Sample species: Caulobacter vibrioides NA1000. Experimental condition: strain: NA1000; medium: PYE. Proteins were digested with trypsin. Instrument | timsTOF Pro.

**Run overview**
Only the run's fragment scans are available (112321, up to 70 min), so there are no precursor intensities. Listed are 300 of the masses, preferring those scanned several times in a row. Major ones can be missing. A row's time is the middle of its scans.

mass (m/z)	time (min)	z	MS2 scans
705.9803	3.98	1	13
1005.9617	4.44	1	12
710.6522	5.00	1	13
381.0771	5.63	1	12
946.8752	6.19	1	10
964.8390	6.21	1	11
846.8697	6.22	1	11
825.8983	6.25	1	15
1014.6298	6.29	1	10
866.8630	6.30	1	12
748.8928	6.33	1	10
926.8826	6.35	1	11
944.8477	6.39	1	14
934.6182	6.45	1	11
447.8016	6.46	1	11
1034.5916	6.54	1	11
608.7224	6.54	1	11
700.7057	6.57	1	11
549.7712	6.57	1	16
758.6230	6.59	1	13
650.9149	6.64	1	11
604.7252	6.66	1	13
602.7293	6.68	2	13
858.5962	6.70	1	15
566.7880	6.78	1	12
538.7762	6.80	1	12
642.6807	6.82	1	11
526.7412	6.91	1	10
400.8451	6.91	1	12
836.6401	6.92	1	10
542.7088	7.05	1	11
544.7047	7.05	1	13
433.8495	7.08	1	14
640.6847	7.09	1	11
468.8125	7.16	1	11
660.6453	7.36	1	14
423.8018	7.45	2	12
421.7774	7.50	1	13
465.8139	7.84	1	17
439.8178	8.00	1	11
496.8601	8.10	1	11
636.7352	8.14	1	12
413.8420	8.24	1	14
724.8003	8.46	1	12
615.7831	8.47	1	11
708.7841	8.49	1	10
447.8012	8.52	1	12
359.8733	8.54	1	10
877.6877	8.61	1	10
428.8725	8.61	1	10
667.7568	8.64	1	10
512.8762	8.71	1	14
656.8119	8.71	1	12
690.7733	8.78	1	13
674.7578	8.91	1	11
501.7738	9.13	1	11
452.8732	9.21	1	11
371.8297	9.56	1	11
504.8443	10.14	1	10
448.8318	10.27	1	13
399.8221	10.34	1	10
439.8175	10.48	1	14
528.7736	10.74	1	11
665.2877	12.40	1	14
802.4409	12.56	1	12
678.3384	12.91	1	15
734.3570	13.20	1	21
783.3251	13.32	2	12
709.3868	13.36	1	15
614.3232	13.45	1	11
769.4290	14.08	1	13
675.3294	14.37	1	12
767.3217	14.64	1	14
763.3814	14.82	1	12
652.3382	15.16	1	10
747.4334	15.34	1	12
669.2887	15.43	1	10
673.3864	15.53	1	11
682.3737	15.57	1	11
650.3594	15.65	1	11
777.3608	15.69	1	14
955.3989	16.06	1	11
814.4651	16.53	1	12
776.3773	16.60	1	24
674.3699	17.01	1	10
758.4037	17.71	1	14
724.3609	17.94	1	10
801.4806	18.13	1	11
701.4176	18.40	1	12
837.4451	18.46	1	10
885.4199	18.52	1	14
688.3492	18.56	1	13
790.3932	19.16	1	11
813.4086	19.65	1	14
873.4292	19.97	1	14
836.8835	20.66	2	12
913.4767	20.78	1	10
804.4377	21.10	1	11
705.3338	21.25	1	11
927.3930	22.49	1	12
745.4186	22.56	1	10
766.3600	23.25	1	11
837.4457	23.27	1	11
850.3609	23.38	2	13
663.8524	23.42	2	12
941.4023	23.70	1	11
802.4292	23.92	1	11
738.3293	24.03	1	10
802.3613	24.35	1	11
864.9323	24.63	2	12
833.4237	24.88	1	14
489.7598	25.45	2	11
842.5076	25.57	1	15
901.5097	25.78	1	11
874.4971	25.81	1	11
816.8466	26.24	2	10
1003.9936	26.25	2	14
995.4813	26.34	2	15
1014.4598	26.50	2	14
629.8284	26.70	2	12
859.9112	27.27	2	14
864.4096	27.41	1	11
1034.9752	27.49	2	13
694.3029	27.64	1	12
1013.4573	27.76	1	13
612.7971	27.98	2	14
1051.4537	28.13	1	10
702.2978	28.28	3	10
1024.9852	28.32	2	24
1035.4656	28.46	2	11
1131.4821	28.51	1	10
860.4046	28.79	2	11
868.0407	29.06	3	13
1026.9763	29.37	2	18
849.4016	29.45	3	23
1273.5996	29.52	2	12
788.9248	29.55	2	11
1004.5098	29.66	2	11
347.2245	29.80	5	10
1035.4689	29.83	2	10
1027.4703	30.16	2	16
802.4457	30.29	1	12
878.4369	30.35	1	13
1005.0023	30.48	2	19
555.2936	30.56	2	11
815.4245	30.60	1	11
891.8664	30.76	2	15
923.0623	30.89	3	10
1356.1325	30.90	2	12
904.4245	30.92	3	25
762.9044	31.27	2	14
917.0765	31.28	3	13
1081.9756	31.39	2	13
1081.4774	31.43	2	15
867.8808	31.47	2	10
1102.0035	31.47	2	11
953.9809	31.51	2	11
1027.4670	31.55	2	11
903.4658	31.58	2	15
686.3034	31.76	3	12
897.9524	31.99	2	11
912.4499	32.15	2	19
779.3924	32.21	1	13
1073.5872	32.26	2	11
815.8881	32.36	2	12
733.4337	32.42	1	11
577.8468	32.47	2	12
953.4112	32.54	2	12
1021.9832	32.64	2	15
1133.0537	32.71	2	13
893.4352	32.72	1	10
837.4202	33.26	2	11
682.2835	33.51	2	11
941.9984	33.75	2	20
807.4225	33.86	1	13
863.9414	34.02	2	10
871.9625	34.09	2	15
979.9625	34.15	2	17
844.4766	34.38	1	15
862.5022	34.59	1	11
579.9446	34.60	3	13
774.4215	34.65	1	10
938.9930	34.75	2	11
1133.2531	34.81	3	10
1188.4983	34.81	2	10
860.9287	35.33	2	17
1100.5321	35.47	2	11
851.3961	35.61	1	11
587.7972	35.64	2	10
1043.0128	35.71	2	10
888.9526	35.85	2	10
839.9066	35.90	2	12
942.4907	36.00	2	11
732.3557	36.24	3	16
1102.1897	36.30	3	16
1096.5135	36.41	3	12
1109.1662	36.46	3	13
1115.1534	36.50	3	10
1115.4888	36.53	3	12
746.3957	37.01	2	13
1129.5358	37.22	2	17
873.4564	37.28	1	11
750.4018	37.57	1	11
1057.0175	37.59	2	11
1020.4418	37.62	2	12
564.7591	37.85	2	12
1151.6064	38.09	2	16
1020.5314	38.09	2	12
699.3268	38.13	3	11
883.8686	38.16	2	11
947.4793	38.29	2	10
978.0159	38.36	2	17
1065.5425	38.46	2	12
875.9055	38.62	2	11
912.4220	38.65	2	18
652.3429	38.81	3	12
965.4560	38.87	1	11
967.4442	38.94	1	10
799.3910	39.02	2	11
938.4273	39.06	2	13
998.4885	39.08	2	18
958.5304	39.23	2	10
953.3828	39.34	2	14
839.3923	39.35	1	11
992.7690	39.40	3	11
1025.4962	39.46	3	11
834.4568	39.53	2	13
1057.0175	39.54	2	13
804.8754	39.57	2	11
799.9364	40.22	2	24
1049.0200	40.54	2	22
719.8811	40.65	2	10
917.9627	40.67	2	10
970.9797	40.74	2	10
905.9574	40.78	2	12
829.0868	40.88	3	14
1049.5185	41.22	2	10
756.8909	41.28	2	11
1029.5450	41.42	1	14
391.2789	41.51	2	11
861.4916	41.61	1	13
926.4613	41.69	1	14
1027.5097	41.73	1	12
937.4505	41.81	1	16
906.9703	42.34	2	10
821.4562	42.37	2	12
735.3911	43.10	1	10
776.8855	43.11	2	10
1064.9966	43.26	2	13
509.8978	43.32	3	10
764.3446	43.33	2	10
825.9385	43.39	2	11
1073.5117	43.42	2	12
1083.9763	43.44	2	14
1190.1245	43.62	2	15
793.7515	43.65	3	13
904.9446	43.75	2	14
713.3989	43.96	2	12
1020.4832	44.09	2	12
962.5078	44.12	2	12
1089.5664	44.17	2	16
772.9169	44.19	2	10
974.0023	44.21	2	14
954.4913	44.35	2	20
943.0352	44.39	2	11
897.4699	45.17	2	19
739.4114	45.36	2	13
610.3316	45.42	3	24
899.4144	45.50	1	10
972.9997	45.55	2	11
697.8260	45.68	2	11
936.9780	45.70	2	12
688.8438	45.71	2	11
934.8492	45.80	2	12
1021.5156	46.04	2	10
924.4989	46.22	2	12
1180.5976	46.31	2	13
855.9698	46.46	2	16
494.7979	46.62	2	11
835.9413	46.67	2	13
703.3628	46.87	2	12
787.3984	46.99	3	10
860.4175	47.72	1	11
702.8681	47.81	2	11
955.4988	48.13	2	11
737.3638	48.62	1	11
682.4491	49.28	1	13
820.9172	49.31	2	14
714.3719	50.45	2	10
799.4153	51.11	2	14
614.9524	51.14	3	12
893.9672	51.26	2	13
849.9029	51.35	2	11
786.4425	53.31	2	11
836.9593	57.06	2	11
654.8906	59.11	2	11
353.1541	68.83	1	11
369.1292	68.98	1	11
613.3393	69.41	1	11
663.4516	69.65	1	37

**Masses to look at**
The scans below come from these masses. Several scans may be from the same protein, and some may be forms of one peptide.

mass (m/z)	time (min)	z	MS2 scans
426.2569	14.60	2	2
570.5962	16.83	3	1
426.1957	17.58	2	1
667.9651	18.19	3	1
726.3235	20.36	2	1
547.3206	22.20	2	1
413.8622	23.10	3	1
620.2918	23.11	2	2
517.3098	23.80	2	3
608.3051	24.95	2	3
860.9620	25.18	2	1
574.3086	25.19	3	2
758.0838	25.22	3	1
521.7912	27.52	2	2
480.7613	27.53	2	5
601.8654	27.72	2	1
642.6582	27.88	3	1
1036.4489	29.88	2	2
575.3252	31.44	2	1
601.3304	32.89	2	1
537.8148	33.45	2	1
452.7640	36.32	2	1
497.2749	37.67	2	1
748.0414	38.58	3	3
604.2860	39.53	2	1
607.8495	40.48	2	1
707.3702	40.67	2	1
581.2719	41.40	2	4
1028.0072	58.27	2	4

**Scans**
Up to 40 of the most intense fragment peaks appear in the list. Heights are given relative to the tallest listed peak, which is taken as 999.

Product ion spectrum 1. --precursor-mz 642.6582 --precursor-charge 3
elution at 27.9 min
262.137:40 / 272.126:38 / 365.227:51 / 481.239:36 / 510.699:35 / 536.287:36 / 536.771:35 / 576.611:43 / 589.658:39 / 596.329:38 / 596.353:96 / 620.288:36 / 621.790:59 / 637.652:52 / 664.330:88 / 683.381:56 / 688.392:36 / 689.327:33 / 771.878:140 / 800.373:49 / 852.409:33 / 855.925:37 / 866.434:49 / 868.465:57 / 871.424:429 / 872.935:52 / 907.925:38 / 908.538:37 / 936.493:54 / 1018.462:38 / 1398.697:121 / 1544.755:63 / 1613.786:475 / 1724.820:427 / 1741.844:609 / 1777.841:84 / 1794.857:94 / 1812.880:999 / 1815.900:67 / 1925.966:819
Annotated peaks: y11++ = 620.288, y13++ = 771.878, y14 = 1613.786, y15 = 1741.844, y15++ = 871.424, y16 = 1812.880, b12++ = 664.330, b13 = 1398.697, y15-NH3 = 1724.820, y16-H2O = 1794.857, p = 1925.966
Candidates, best first:
#1 IAQAFRPGHADYAYFAK, favoured
From: Chorismate synthase (aroC, B8H3W7), if the peptide is right

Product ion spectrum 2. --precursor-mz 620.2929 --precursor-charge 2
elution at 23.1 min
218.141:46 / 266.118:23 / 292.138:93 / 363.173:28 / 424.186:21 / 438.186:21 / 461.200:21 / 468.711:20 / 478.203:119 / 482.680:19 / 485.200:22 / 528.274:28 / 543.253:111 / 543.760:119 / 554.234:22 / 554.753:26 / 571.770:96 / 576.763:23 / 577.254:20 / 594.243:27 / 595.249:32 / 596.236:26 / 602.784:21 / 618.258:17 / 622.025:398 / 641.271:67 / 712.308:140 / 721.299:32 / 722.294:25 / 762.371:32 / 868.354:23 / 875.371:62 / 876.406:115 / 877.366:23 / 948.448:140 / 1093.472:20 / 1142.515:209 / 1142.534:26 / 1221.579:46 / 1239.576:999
Annotated peaks: y4 = 528.274, y6 = 762.371, y8 = 948.448, y9++ = 543.253, y10 = 1142.534, y10++ = 571.770, b3 = 292.138, b4 = 363.173, b5 = 478.203, b6 = 641.271, b7 = 712.308, b8 = 875.371, b8++ = 438.186, b10 = 1093.472, p = 1239.576, y9++ M+1 = 543.760
Candidates, best first:
#1 PGHADYAYFAK, secure
From: Chorismate synthase (aroC, B8H3W7)

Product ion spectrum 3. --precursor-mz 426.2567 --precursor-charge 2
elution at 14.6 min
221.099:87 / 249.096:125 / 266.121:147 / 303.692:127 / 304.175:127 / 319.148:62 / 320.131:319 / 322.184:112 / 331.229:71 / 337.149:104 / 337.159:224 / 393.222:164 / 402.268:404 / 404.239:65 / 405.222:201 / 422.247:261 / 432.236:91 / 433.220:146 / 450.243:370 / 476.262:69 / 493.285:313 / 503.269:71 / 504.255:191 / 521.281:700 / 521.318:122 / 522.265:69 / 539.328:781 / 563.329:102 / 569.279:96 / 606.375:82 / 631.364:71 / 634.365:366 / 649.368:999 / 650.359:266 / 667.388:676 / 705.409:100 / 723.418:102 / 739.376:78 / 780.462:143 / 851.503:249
Annotated peaks: y3 = 331.229, y4 = 402.268, y5 = 539.328, y6 = 667.388, y7 = 780.462, b4 = 450.243, b5 = 521.281, b6 = 634.365, b7 = 705.409, y6-NH3 = 650.359, b4-H2O = 432.236, b4-NH3 = 433.220, b5-H2O = 503.269, b5-NH3 = 504.255, a4 = 422.247, a5 = 493.285, a6 = 606.375, p = 851.503, QH internal = 266.121, HAI internal = 322.184, QHA internal = 337.159, HAIA internal = 393.222
Candidates, best first:
#1 ALQHAIAK, secure
From: Ferric uptake regulation protein (fur, A0A0H3C2M1)

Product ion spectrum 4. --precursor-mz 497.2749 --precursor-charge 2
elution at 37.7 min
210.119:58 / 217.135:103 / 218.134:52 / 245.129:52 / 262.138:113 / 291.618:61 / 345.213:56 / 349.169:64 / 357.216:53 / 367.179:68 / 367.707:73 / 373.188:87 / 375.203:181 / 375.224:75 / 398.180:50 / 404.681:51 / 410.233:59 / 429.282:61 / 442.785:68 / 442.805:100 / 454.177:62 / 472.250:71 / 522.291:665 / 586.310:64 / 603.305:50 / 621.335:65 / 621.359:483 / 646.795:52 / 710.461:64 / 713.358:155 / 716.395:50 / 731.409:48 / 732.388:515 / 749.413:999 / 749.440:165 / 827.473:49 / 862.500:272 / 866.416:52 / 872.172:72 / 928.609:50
Annotated peaks: y2 = 262.138, y3 = 375.224, y4 = 522.291, y5 = 621.359, y6 = 749.413, y7 = 862.500, b2 = 245.129, b3 = 373.188, b4 = 472.250, y3-H2O = 357.216, y6-H2O = 731.409, y6-NH3 = 732.388, a2 = 217.135, QVF internal = 375.203
Candidates, best first:
#1 MIQVFLDK, secure
From: Chorismate synthase (aroC, B8H3W7)

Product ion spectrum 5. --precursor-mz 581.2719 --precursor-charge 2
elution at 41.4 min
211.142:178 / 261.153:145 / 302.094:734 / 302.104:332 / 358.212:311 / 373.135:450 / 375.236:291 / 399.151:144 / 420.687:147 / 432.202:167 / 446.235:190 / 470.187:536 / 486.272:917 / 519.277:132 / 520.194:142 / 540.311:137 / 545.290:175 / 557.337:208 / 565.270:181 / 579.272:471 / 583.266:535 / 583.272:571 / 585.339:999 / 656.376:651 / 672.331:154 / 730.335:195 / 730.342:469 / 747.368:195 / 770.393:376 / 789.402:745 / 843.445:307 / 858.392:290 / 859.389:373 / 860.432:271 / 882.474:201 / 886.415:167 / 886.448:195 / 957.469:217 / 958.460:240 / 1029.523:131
Annotated peaks: y4 = 432.202, y5 = 579.272, y7 = 789.402, y8 = 860.432, b3 = 302.094, b4 = 373.135, b5 = 470.187, b6 = 583.272, b7 = 730.342, b8 = 858.392, b9 = 957.469, y9-NH3 = 958.460, b6-H2O = 565.270, PIF internal = 358.212, FQVA internal = 446.235, PIFQ internal = 486.272, PIFQV internal = 585.339, PIFQVA internal = 656.376
Candidates, best first:
#1 DADAPIFQVAD, secure
From: Electron transfer flavoprotein subunit alpha (CCNA_00763, A0A0H3C7R1)

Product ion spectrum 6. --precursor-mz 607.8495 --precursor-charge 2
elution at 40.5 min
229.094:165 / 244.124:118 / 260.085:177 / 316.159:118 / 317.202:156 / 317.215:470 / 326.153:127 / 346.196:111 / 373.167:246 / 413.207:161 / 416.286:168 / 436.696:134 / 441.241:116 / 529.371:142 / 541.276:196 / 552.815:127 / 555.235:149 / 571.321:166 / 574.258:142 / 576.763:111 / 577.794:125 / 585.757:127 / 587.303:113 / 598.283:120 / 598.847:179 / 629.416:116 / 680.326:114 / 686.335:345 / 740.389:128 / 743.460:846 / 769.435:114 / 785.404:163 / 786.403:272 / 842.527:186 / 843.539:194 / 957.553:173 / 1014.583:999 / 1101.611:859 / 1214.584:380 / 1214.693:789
Annotated peaks: y3 = 317.215, y4 = 416.286, y5 = 529.371, y7 = 743.460, y8 = 842.527, y9 = 957.553, y10 = 1014.583, y11 = 1101.611, b4 = 373.167, b7 = 686.335, p-H2O++ = 598.847, p = 1214.693, SGD internal = 260.085
Candidates, best first:
#1 ISGDVDVLVLGK, secure
From: Electron transfer flavoprotein subunit alpha (CCNA_00763, A0A0H3C7R1)

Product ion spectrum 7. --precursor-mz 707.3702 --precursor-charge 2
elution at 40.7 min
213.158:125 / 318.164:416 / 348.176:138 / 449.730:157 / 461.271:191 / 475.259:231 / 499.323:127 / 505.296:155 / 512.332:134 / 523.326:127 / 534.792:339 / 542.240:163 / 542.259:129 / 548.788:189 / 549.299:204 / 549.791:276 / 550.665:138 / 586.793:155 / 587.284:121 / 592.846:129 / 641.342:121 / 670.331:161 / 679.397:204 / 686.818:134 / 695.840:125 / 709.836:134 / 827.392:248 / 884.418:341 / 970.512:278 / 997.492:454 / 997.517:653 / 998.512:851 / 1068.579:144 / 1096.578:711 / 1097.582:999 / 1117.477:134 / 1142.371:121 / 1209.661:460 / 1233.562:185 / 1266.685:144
Annotated peaks: y3 = 318.164, y10 = 997.492, b8 = 827.392, b9 = 884.418, b10 = 997.517, b11 = 1096.578, b11++ = 548.788, b12 = 1209.661, b13 = 1266.685, a11 = 1068.579
Candidates, best first:
#1 GVFIDHGTGIVIGE, secure
From: Serine acetyltransferase (CCNA_02734, A0A0H3CBB9)

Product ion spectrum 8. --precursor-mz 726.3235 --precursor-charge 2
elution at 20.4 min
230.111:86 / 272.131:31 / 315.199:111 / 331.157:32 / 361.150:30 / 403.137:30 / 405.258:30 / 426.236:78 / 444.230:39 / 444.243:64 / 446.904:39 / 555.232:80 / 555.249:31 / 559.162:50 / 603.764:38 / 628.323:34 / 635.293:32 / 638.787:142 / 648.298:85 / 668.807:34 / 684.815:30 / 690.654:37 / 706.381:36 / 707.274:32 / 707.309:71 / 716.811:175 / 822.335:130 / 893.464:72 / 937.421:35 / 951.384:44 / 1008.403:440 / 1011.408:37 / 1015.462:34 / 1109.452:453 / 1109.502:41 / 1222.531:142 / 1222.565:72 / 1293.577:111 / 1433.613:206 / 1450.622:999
Annotated peaks: y6 = 707.309, y7 = 822.335, y8 = 951.384, y9 = 1008.403, y10 = 1109.452, y10++ = 555.232, y11 = 1222.531, y12 = 1293.577, b3 = 230.111, b5 = 444.243, y12-NH3++ = 638.787, b5-H2O = 426.236
Candidates, best first:
#1 SAALTGEDNADTMR, secure
From: Chorismate synthase (aroC, B8H3W7)

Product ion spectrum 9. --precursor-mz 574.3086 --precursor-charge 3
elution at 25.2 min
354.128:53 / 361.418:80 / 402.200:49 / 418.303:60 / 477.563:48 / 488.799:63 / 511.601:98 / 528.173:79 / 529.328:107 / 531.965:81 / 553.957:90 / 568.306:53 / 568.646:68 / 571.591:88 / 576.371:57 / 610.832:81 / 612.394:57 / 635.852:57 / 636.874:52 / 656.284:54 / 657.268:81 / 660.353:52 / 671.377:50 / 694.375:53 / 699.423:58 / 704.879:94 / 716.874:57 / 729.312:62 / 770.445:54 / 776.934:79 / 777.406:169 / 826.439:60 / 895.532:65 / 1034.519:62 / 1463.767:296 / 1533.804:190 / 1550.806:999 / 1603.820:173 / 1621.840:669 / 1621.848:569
Annotated peaks: y6 = 656.284, y11++ = 610.832, y14 = 1463.767, y15 = 1550.806, y16 = 1621.848, b5 = 402.200, y15-NH3 = 1533.804, y16-H2O = 1603.820, p-H2O+++ = 568.306, p-NH3+++ = 568.646
Candidates, best first:
#1 VASGSVVLRPVPAHC[+57.0215]TA, uncertain
From: Serine acetyltransferase (CCNA_02734, A0A0H3CBB9), if the peptide is right

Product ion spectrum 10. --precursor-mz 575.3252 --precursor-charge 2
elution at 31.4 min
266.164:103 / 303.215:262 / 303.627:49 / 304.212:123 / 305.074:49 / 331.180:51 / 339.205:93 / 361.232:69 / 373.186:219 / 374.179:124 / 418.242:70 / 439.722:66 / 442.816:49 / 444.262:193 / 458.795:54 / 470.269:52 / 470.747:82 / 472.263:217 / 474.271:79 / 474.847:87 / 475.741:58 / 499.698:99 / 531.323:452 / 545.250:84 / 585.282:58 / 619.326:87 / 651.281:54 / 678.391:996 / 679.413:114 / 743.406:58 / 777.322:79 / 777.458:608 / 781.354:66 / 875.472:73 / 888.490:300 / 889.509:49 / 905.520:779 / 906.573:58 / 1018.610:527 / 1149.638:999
Against scan 4, the neutral mass is about 156.10 Da heavier. Shared peaks include that scan's b3. Shifted by that mass: scan 4's y2 to 418.242 (y3 here), y3 to 531.323 (y4 here), y4 to 678.391 (y5 here), y5 to 777.458 (y6 here), y6 to 905.520 (y7 here).
Annotated peaks: y2 = 303.215, y3 = 418.242, y4 = 531.323, y4++ = 266.164, y5 = 678.391, y6 = 777.458, y7 = 905.520, y8 = 1018.610, b3 = 373.186, b4 = 472.263, b5 = 619.326, y7-NH3 = 888.490, y7-H2O++ = 444.262, p = 1149.638
Candidates, best first:
#1 MIQVFLDKR, secure
From: Chorismate synthase (aroC, B8H3W7)

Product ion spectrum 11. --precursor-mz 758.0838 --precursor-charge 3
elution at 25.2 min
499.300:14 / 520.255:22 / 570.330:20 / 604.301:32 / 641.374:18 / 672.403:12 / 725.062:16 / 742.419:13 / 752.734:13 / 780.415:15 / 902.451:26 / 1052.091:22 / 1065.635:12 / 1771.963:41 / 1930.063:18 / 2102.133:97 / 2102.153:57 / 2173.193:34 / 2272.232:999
Annotated peaks: y5 = 499.300, y6 = 570.330, y7 = 641.374, y8 = 742.419, y9 = 902.451, y10++ = 520.255, y12++ = 604.301, y15++ = 780.415, y17 = 1771.963, y21 = 2102.133, y22 = 2173.193, y22+++ = 725.062, b11 = 1065.635, b20 = 1930.063, p = 2272.232
Candidates, best first:
#1 VASGSVVLRPVPAHC[+57.0215]TAAGVPAR, secure
From: Serine acetyltransferase (CCNA_02734, A0A0H3CBB9)

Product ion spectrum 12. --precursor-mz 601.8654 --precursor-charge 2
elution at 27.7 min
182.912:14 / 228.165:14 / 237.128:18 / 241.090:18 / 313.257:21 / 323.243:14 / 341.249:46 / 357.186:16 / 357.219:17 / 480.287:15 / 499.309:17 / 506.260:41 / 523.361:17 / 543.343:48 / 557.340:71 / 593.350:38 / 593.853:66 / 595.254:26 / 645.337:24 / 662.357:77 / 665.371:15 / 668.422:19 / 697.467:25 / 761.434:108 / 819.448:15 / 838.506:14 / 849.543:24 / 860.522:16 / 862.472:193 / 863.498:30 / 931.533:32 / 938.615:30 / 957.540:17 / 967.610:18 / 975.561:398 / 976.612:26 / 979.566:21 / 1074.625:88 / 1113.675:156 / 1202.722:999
Annotated peaks: y5 = 506.260, y6 = 662.357, y7 = 761.434, y8 = 862.472, y9 = 975.561, y10 = 1074.625, b3 = 341.249, b6 = 697.467, b10 = 1113.675, b10++ = 557.340, y6-NH3 = 645.337, y9-H2O = 957.540, b3-H2O = 323.243, b5-H2O = 523.361, a3 = 313.257, p-NH3++ = 593.350, p = 1202.722
Candidates, best first:
#1 KVITVRPTAFA, secure
From: Electron transfer flavoprotein subunit alpha (CCNA_00763, A0A0H3C7R1)

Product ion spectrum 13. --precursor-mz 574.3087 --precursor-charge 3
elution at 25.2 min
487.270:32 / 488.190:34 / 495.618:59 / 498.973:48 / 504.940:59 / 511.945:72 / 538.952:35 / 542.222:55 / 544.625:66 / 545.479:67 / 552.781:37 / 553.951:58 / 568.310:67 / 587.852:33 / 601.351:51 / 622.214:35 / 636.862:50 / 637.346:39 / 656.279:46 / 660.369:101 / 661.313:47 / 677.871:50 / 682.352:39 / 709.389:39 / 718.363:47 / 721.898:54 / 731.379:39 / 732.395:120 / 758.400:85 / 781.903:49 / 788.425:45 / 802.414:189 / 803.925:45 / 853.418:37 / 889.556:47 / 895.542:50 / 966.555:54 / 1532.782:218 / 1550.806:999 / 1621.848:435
Annotated peaks: y4 = 488.190, y6 = 656.279, y12++ = 660.369, y14++ = 732.395, y15 = 1550.806, y16 = 1621.848, b10 = 966.555, y10-NH3++ = 552.781, y15-H2O = 1532.782, y16-H2O++ = 802.414, p-H2O+++ = 568.310
Candidates, best first:
#1 VASGSVVLRPVPAHC[+57.0215]TA, favoured
From: Serine acetyltransferase (CCNA_02734, A0A0H3CBB9), if the peptide is right

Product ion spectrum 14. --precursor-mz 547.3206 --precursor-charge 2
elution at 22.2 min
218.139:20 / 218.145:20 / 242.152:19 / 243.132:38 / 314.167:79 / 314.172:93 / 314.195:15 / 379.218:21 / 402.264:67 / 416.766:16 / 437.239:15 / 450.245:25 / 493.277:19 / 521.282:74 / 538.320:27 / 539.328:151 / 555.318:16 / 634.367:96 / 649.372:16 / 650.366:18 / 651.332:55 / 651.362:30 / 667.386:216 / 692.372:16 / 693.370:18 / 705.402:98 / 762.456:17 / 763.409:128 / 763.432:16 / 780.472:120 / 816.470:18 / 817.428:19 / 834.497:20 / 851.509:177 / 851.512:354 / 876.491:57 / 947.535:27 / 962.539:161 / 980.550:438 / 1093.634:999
Against scan 3, this peptide measures about 242.13 Da heavier. Recurring here: that scan's y4, y5, y6 and y7. Shifted by that mass: scan 3's b4 to 692.372 (b6 here), b5 to 763.409 (b7 here), b6 to 876.491 (b8 here), b7 to 947.535 (b9 here).
Annotated peaks: y4 = 402.264, y5 = 539.328, y6 = 667.386, y7 = 780.472, y8 = 851.509, y9 = 980.550, b2 = 243.132, b3 = 314.172, b5 = 555.318, b6 = 692.372, b7 = 763.409, b8 = 876.491, b9 = 947.535, y6-NH3 = 650.366, y9-H2O = 962.539, p-H2O++ = 538.320, p = 1093.634, ALQH internal = 450.245
Candidates, best first:
#1 IEALQHAIAK, secure
From: Ferric uptake regulation protein (fur, A0A0H3C2M1)

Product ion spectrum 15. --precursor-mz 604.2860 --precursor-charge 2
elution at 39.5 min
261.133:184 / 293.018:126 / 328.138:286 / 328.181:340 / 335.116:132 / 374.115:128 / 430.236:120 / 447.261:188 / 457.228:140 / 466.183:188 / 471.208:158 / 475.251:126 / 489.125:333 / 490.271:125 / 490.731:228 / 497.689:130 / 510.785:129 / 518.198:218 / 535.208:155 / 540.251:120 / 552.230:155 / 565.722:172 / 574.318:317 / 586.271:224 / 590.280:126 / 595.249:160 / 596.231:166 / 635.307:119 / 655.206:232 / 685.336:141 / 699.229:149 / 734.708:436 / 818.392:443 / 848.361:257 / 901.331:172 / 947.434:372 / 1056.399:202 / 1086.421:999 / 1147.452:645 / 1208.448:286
Annotated peaks: b3 = 328.181, b4 = 475.251, b5 = 574.318, b7 = 818.392, b8 = 947.434
Candidates, best first:
#1 VVEFVDEEIE, secure
From: Ferric uptake regulation protein (fur, A0A0H3C2M1)

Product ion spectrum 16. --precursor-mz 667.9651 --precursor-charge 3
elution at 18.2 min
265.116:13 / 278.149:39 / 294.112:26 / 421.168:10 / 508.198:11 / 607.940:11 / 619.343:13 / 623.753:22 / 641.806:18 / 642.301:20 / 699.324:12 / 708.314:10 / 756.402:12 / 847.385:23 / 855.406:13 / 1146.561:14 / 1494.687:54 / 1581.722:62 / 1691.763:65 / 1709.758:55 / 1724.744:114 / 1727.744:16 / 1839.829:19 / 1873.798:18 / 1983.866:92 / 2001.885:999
Annotated peaks: y2 = 278.149, y5 = 619.343, y6 = 756.402, y10++ = 641.806, y11++ = 699.324, y12 = 1494.687, y13 = 1581.722, y14 = 1709.758, y14++ = 855.406, b3 = 421.168, b4 = 508.198, b10++ = 623.753, b14 = 1724.744, y14-H2O = 1691.763, a2 = 265.116, p = 2001.885
Candidates, best first:
#1 YEQSPDHHHDHLIDMK, secure
From: Ferric uptake regulation protein (fur, A0A0H3C2M1)

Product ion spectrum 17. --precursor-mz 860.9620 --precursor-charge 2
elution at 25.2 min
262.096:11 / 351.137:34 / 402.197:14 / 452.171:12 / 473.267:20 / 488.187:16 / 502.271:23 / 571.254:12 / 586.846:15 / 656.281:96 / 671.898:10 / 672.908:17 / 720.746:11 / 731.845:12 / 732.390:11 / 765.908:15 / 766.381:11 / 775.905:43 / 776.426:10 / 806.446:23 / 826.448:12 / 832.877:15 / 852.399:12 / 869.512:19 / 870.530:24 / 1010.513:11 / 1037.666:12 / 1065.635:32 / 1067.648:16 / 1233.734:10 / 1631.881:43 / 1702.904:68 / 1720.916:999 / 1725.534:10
Annotated peaks: y3 = 351.137, y4 = 488.187, y6 = 656.281, y8 = 852.399, y14++ = 732.390, y15++ = 775.905, b5 = 402.197, b9 = 869.512, b11 = 1065.635, b13 = 1233.734, b15++ = 765.908, b16 = 1631.881, p = 1720.916, PVPAH internal = 502.271
Candidates, best first:
#1 VASGSVVLRPVPAHC[+57.0215]TA, secure
From: Serine acetyltransferase (CCNA_02734, A0A0H3CBB9)

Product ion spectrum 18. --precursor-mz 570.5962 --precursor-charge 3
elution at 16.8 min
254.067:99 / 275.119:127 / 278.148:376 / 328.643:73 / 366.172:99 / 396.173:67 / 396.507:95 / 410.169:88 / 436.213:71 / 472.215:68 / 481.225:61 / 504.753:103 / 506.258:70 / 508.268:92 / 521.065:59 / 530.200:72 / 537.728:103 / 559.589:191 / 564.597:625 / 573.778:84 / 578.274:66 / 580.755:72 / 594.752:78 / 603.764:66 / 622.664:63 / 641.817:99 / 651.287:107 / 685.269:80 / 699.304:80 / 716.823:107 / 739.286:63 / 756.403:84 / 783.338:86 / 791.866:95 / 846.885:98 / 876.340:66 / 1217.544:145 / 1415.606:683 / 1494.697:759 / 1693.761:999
Relative to scan 16, the neutral mass is about 292.11 Da lighter. The peaks in common include that scan's y2, y6, y10++ and y12.
Annotated peaks: y2 = 278.148, y4 = 506.258, y6 = 756.403, y7++ = 436.213, y8++ = 504.753, y10++ = 641.817, y12 = 1494.697, b12++ = 716.823, b4-H2O = 410.169, b6-NH3 = 685.269, b12-NH3 = 1415.606, p-H2O+++ = 564.597, PDHHHD internal = 739.286
Candidates, best first:
#1 QSPDHHHDHLIDMK, secure
From: Ferric uptake regulation protein (fur, A0A0H3C2M1)

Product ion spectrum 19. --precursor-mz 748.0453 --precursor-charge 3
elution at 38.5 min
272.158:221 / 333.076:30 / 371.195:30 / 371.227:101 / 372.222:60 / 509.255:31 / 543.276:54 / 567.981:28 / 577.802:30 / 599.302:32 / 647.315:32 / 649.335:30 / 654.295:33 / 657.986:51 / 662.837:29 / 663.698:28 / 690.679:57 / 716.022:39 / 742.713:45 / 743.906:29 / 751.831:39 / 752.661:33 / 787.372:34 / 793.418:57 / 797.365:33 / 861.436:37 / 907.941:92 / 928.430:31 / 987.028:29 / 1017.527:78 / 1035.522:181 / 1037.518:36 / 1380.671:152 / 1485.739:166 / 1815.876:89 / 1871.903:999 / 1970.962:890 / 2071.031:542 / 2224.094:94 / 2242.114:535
Annotated peaks: y7 = 647.315, y9 = 861.436, y11 = 1017.527, y12++ = 577.802, y15 = 1485.739, y18++ = 907.941, y19 = 1871.903, y20 = 1970.962, y21++ = 1035.522, y21+++ = 690.679, b3 = 272.158, b4 = 371.227, b6 = 543.276, p = 2242.114, VVGD internal = 371.195
Candidates, best first:
#1 TAVVGDDVSMLHGVTLGGTGAER, probable
From: Serine acetyltransferase (CCNA_02734, A0A0H3CBB9)

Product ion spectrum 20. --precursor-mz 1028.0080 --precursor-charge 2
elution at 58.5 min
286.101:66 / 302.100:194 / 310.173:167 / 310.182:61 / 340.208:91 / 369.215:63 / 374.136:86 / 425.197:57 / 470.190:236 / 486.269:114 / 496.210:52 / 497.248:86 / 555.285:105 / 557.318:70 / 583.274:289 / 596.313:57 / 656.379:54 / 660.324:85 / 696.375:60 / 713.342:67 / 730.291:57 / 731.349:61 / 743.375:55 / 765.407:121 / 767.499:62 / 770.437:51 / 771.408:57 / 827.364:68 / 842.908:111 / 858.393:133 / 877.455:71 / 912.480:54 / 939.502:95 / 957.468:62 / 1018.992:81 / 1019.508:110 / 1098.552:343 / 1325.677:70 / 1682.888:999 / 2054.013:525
Compared with scan 5, this peptide measures about 893.47 Da heavier. The peaks in common include scan 5's b3, b5, b6, b8 and b9. Moved by the same mass: scan 5's y4 to 1325.677 (y12 here), y7 to 1682.888 (y15 here).
Annotated peaks: y2 = 310.173, y3 = 425.197, y7 = 765.407, y8 = 912.480, y10 = 1098.552, y12 = 1325.677, y15 = 1682.888, y16++ = 877.455, b3 = 302.100, b5 = 470.190, b6 = 583.274, b8 = 858.393, b9 = 957.468, p-H2O++ = 1018.992, p-NH3++ = 1019.508, PIFQ internal = 486.269, PIFQVA internal = 656.379
Candidates, best first:
#1 DADAPIFQVADFGLVADYK, secure
From: Electron transfer flavoprotein subunit alpha (CCNA_00763, A0A0H3C7R1)

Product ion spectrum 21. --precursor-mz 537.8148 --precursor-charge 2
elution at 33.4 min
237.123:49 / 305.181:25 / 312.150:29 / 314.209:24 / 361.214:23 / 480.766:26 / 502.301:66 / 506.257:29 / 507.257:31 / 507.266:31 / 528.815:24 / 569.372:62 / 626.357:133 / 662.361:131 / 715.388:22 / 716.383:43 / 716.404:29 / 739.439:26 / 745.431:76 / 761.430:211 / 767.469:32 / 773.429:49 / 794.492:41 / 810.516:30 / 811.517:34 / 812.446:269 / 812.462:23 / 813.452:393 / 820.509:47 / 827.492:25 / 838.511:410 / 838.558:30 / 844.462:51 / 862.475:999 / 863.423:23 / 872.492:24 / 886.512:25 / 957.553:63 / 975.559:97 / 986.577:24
Compared with scan 12, the neutral mass is about 128.10 Da lighter. Recurring here: scan 12's y5, y6, y7, y8 and y9. Moved by the same mass: that scan's b6 to 569.372 (b5 here).
Annotated peaks: y2 = 237.123, y5 = 506.257, y6 = 662.361, y7 = 761.430, y8 = 862.475, y9 = 975.559, b3 = 314.209, b5 = 569.372, b7 = 767.469, b8 = 838.511, y8-H2O = 844.462, y9-H2O = 957.553, b8-H2O = 820.509, a8 = 810.516, p-H2O++ = 528.815
Candidates, best first:
#1 VITVRPTAFA, secure
From: Electron transfer flavoprotein subunit alpha (CCNA_00763, A0A0H3C7R1)

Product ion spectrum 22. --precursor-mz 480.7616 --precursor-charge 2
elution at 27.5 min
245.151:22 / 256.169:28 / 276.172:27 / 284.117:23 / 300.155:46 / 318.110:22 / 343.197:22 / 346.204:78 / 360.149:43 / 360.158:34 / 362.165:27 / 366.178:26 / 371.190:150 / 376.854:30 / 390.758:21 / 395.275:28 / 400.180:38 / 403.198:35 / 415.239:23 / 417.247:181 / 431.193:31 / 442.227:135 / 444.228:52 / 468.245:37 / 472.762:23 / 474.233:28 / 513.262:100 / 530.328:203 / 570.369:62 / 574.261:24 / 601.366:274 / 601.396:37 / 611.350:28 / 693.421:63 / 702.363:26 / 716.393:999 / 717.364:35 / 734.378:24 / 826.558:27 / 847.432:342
Annotated peaks: y4 = 346.204, y5 = 417.247, y6 = 530.328, y7 = 601.366, y8 = 716.393, y9 = 847.432, b3 = 360.158, b4 = 431.193, a4 = 403.198, DAL internal = 300.155, MDA internal = 318.110, DALA internal = 371.190
Candidates, best first:
#1 LMDALAAAGK, secure
From: Electron transfer flavoprotein subunit alpha (CCNA_00763, A0A0H3C7R1)

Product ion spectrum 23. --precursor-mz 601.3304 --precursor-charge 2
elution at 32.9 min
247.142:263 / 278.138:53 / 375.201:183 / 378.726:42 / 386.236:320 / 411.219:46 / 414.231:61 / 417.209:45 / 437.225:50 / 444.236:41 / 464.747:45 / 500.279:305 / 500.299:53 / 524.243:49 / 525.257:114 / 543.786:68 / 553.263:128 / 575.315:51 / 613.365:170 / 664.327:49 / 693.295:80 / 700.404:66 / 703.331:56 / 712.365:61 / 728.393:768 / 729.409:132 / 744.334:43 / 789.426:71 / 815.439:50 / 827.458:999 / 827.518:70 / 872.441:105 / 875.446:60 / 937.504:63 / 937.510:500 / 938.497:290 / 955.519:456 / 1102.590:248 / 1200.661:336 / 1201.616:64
Annotated peaks: y4 = 386.236, y5 = 500.279, y6 = 613.365, y7 = 728.393, y8 = 827.458, y8++ = 414.231, y9 = 955.519, y10 = 1102.590, b2 = 247.142, b3 = 375.201, y9-H2O = 937.510, y9-NH3 = 938.497
Candidates, best first:
#1 VFQVDINPAAK, secure
From: Serine acetyltransferase (CCNA_02734, A0A0H3CBB9)

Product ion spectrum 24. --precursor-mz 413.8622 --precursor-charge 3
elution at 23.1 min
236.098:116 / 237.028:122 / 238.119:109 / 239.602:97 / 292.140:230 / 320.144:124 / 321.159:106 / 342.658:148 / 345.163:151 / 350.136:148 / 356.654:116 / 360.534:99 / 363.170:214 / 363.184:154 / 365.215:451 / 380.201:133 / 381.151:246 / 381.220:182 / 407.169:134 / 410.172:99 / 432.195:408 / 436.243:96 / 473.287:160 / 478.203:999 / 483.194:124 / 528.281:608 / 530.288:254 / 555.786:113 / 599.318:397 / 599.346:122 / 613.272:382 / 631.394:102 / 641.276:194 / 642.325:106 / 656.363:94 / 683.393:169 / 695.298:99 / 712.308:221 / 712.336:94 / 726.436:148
The same neutral mass as scan 2, in a different charge state and at about the same time. Shared peaks include that scan's b3, b5, b6, b7 and y4.
Annotated peaks: y3 = 365.215, y4 = 528.281, y5 = 599.318, b3 = 292.140, b4 = 363.184, b5 = 478.203, b5++ = 239.602, b6 = 641.276, b7 = 712.308, b7++ = 356.654, b4-H2O = 345.163, a6 = 613.272, ADY internal = 350.136, GHAD internal = 381.151
Candidates, best first:
#1 PGHADYAYFAK, secure
From: Chorismate synthase (aroC, B8H3W7)

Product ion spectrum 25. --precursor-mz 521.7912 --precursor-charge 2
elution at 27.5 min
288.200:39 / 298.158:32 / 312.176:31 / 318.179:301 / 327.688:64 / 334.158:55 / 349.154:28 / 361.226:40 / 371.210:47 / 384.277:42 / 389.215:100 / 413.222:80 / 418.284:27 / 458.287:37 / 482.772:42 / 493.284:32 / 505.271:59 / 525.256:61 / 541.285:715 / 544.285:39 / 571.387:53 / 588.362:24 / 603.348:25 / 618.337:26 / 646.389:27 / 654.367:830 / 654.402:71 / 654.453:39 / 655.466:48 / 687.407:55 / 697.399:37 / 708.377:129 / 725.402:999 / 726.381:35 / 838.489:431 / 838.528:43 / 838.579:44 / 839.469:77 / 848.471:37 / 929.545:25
Annotated peaks: y2 = 312.176, y3 = 413.222, y4 = 541.285, y5 = 654.367, y5++ = 327.688, y6 = 725.402, y7 = 838.489, y8++ = 493.284, b3 = 318.179, b4 = 389.215, y6-NH3 = 708.377, b4-H2O = 371.210
Candidates, best first:
#1 GFLALQTHR, secure
From: Serine acetyltransferase (CCNA_02734, A0A0H3CBB9)

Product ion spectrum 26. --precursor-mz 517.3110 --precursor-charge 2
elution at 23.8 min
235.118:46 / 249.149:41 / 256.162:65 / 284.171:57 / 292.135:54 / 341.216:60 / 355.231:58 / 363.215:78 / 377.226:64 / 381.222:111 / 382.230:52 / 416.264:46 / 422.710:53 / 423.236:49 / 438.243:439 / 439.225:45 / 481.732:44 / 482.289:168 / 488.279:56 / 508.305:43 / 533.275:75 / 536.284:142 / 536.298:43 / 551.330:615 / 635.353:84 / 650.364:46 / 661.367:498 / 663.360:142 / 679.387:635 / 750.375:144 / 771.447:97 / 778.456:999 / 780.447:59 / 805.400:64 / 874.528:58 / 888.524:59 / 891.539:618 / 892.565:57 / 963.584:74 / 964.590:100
Annotated peaks: y2 = 284.171, y3 = 381.222, y4 = 438.243, y5 = 551.330, y6 = 679.387, y7 = 778.456, y8 = 891.539, b3 = 256.162, b4 = 355.231, y3-H2O = 363.215, p-H2O++ = 508.305, PH internal = 235.118, LVQ internal = 341.216
Candidates, best first:
#1 AALVQIGPHK, secure
From: Chorismate synthase (aroC, B8H3W7)

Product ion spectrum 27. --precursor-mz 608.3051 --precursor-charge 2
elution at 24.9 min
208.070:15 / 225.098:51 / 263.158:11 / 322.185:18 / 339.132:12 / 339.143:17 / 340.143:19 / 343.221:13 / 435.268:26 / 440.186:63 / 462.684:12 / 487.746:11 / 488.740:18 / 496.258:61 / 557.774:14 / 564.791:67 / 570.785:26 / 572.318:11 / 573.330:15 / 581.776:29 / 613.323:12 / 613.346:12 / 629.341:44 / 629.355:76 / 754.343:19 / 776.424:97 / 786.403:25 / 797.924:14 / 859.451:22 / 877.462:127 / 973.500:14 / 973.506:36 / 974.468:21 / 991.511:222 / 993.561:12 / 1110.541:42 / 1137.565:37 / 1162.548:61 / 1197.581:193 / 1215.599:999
Annotated peaks: y2 = 322.185, y3 = 435.268, y5 = 629.355, y6 = 776.424, y7 = 877.462, y8 = 991.511, y8++ = 496.258, y9++ = 564.791, b2 = 225.098, b3 = 339.143, b4 = 440.186, y7-H2O = 859.451, y8-H2O = 973.500, y8-NH3 = 974.468, y8-NH3++ = 487.746, y9-H2O = 1110.541, p = 1215.599
Candidates, best first:
#1 SHNTFGHLFR, secure
From: Chorismate synthase (aroC, B8H3W7)

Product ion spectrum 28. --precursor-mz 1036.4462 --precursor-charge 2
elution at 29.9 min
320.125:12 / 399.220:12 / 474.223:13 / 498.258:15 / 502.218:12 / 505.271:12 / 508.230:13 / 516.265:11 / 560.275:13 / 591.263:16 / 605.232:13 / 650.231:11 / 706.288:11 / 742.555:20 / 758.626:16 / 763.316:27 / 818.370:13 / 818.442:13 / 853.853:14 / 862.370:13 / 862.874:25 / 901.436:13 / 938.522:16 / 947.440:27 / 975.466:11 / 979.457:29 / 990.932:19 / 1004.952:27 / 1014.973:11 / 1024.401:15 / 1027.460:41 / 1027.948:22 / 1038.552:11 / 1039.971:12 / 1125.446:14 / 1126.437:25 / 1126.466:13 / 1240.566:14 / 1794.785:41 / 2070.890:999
Annotated peaks: y9 = 1024.401, y10 = 1125.446, b8 = 763.316, b10 = 947.440, y5-H2O = 591.263, y6-NH3 = 706.288, p-H2O++ = 1027.460, p-NH3++ = 1027.948
Candidates, best first:
#1 IGDGFDSAALTGEDNADTM[+15.9949]R, uncertain
From: Chorismate synthase (aroC, B8H3W7), if the peptide is right

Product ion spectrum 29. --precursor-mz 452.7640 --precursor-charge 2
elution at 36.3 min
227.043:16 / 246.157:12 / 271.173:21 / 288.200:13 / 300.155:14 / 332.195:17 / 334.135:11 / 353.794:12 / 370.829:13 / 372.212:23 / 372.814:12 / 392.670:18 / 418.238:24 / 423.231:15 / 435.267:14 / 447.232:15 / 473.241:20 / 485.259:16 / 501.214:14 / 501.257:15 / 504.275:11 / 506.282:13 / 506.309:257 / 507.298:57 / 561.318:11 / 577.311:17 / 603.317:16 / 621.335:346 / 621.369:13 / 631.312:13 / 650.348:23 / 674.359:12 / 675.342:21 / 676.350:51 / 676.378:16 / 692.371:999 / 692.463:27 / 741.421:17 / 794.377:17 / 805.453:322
Annotated peaks: y2 = 288.200, y3 = 435.267, y4 = 506.309, y5 = 621.335, y6 = 692.371, y7 = 805.453, y2-NH3 = 271.173, y3-NH3 = 418.238, y5-H2O = 603.317, y6-H2O = 674.359, y6-NH3 = 675.342, LAD internal = 300.155, AFL internal = 332.195
Candidates, best first:
#1 VLADAFLR, secure
From: Chorismate synthase (aroC, B8H3W7)

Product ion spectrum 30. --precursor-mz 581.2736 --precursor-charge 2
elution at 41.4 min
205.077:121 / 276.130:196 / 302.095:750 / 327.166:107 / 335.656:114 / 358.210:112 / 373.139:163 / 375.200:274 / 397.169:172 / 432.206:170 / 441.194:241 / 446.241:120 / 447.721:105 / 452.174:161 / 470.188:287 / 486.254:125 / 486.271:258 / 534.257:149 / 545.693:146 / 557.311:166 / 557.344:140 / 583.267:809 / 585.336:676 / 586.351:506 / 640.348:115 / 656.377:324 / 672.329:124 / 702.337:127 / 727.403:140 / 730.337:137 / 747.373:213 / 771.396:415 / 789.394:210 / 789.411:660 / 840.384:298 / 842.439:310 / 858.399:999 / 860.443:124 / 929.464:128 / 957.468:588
The same precursor as scan 5 and at about the same time. Recurring here: that scan's b5, b6, b7, b8, b9, y4, y7 and y8.
Annotated peaks: y4 = 432.206, y7 = 789.411, y8 = 860.443, b3 = 302.095, b4 = 373.139, b5 = 470.188, b6 = 583.267, b7 = 730.337, b8 = 858.399, b9 = 957.468, y7-H2O = 771.396, y8-H2O = 842.439, b5-H2O = 452.174, b8-H2O = 840.384, a9 = 929.464, FQ internal = 276.130, PIF internal = 358.210, FQV internal = 375.200, FQVA internal = 446.241, PIFQ internal = 486.271, PIFQV internal = 585.336, PIFQVA internal = 656.377
Candidates, best first:
#1 DADAPIFQVAD, secure
From: Electron transfer flavoprotein subunit alpha (CCNA_00763, A0A0H3C7R1)

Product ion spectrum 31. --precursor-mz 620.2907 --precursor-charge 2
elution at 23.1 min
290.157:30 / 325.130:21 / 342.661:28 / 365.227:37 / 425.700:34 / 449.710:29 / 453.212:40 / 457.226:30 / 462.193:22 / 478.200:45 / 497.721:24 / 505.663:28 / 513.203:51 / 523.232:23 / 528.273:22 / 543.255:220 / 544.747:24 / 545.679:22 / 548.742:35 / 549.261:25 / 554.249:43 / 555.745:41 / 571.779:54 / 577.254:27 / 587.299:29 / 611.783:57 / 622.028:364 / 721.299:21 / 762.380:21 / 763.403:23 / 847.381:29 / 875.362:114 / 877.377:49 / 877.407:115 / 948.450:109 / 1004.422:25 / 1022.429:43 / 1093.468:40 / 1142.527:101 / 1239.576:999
Same precursor as scan 2 and at about the same time. The peaks in common include that scan's b5, b8, b10, y4, y6, y8, y9++ and y10.
Annotated peaks: y4 = 528.273, y6 = 762.380, y7 = 877.407, y8 = 948.450, y9++ = 543.255, y10 = 1142.527, b5 = 478.200, b8 = 875.362, b9 = 1022.429, b10 = 1093.468, b9-H2O = 1004.422, p-NH3++ = 611.783, p = 1239.576, AYFA internal = 453.212
Candidates, best first:
#1 PGHADYAYFAK, secure
From: Chorismate synthase (aroC, B8H3W7)

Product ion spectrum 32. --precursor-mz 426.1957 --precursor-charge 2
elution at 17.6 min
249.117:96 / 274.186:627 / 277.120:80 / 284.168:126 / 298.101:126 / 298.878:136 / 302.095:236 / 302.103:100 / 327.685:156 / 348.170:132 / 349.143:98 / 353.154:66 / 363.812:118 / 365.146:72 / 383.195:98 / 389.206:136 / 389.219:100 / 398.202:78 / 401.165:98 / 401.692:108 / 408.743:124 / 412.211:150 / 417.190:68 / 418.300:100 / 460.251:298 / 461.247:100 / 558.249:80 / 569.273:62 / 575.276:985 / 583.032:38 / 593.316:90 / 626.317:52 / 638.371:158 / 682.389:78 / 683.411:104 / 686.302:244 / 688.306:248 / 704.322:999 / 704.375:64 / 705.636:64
Annotated peaks: y2 = 274.186, y3 = 389.219, y4 = 460.251, y5 = 575.276, y6 = 704.322, b2 = 277.120, y5-NH3 = 558.249, y6-H2O = 686.302, p-H2O++ = 417.190, DADV internal = 401.165
Candidates, best first:
#1 FEDADVR, secure
From: Rod shape-determining protein MreD (CCNA_01614, A0A0H3C8E0)

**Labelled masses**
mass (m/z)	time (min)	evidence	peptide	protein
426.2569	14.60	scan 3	ALQHAIAK	fur
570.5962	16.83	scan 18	QSPDHHHDHLIDMK	fur
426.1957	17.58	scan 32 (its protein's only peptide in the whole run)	FEDADVR	Rod shape-determining protein MreD (A0A0H3C8E0) (rests on one peptide)
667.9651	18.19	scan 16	YEQSPDHHHDHLIDMK	fur
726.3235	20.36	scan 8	SAALTGEDNADTMR	aroC
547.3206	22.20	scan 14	IEALQHAIAK	fur
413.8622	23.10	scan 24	PGHADYAYFAK	aroC
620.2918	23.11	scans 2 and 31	PGHADYAYFAK	aroC
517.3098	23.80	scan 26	AALVQIGPHK	aroC
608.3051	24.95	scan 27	SHNTFGHLFR	aroC
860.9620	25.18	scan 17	VASGSVVLRPVPAHC[+57.0215]TA	Serine acetyltransferase (A0A0H3CBB9)
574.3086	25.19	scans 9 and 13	VASGSVVLRPVPAHC[+57.0215]TA (uncertain)	Serine acetyltransferase (A0A0H3CBB9), if the peptide is right
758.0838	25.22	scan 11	VASGSVVLRPVPAHC[+57.0215]TAAGVPAR	Serine acetyltransferase (A0A0H3CBB9)
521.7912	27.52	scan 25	GFLALQTHR	Serine acetyltransferase (A0A0H3CBB9)
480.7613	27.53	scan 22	LMDALAAAGK	Electron transfer flavoprotein subunit alpha (A0A0H3C7R1)
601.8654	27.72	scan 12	KVITVRPTAFA	Electron transfer flavoprotein subunit alpha (A0A0H3C7R1)
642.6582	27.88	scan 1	IAQAFRPGHADYAYFAK (uncertain)	aroC, if the peptide is right
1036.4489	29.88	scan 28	IGDGFDSAALTGEDNADTM[+15.9949]R (uncertain)	aroC, if the peptide is right
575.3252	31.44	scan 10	MIQVFLDKR	aroC
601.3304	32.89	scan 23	VFQVDINPAAK	Serine acetyltransferase (A0A0H3CBB9)
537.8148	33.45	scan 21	VITVRPTAFA	Electron transfer flavoprotein subunit alpha (A0A0H3C7R1)
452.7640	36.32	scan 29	VLADAFLR	aroC
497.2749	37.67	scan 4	MIQVFLDK	aroC
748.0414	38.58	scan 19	TAVVGDDVSMLHGVTLGGTGAER	Serine acetyltransferase (A0A0H3CBB9)
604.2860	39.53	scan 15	VVEFVDEEIE	fur
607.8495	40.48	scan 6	ISGDVDVLVLGK	Electron transfer flavoprotein subunit alpha (A0A0H3C7R1)
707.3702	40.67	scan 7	GVFIDHGTGIVIGE	Serine acetyltransferase (A0A0H3CBB9)
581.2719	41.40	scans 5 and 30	DADAPIFQVAD	Electron transfer flavoprotein subunit alpha (A0A0H3C7R1)
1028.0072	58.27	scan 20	DADAPIFQVADFGLVADYK	Electron transfer flavoprotein subunit alpha (A0A0H3C7R1)

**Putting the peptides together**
- Scans 2, 4, 8, 10, 24, 26, 27, 29 and 31: 7 peptides of Chorismate synthase (aroC, B8H3W7). These scans cover residues 2-11, 40-48, 110-120, 158-167, 256-269 and 349-356 of its 372 residues. Scans 1 and 28 may belong here too.
- Scans 3, 14, 15, 16 and 18: 5 peptides of Ferric uptake regulation protein (fur, A0A0H3C2M1). These scans cover residues 79-94 and 98-115 of its 135 residues.
- Scans 5, 6, 12, 20, 21, 22 and 30: 6 peptides of Electron transfer flavoprotein subunit alpha (CCNA_00763, A0A0H3C7R1). These scans cover residues 28-39, 143-153, 280-298 and 304-313 of its 313 residues.
- Scans 7, 11, 17, 19, 23 and 25: 6 peptides of Serine acetyltransferase (CCNA_02734, A0A0H3CBB9). These scans cover residues 125-133, 157-167, 171-207 and 238-260 of its 290 residues. Scans 9 and 13 may belong here too.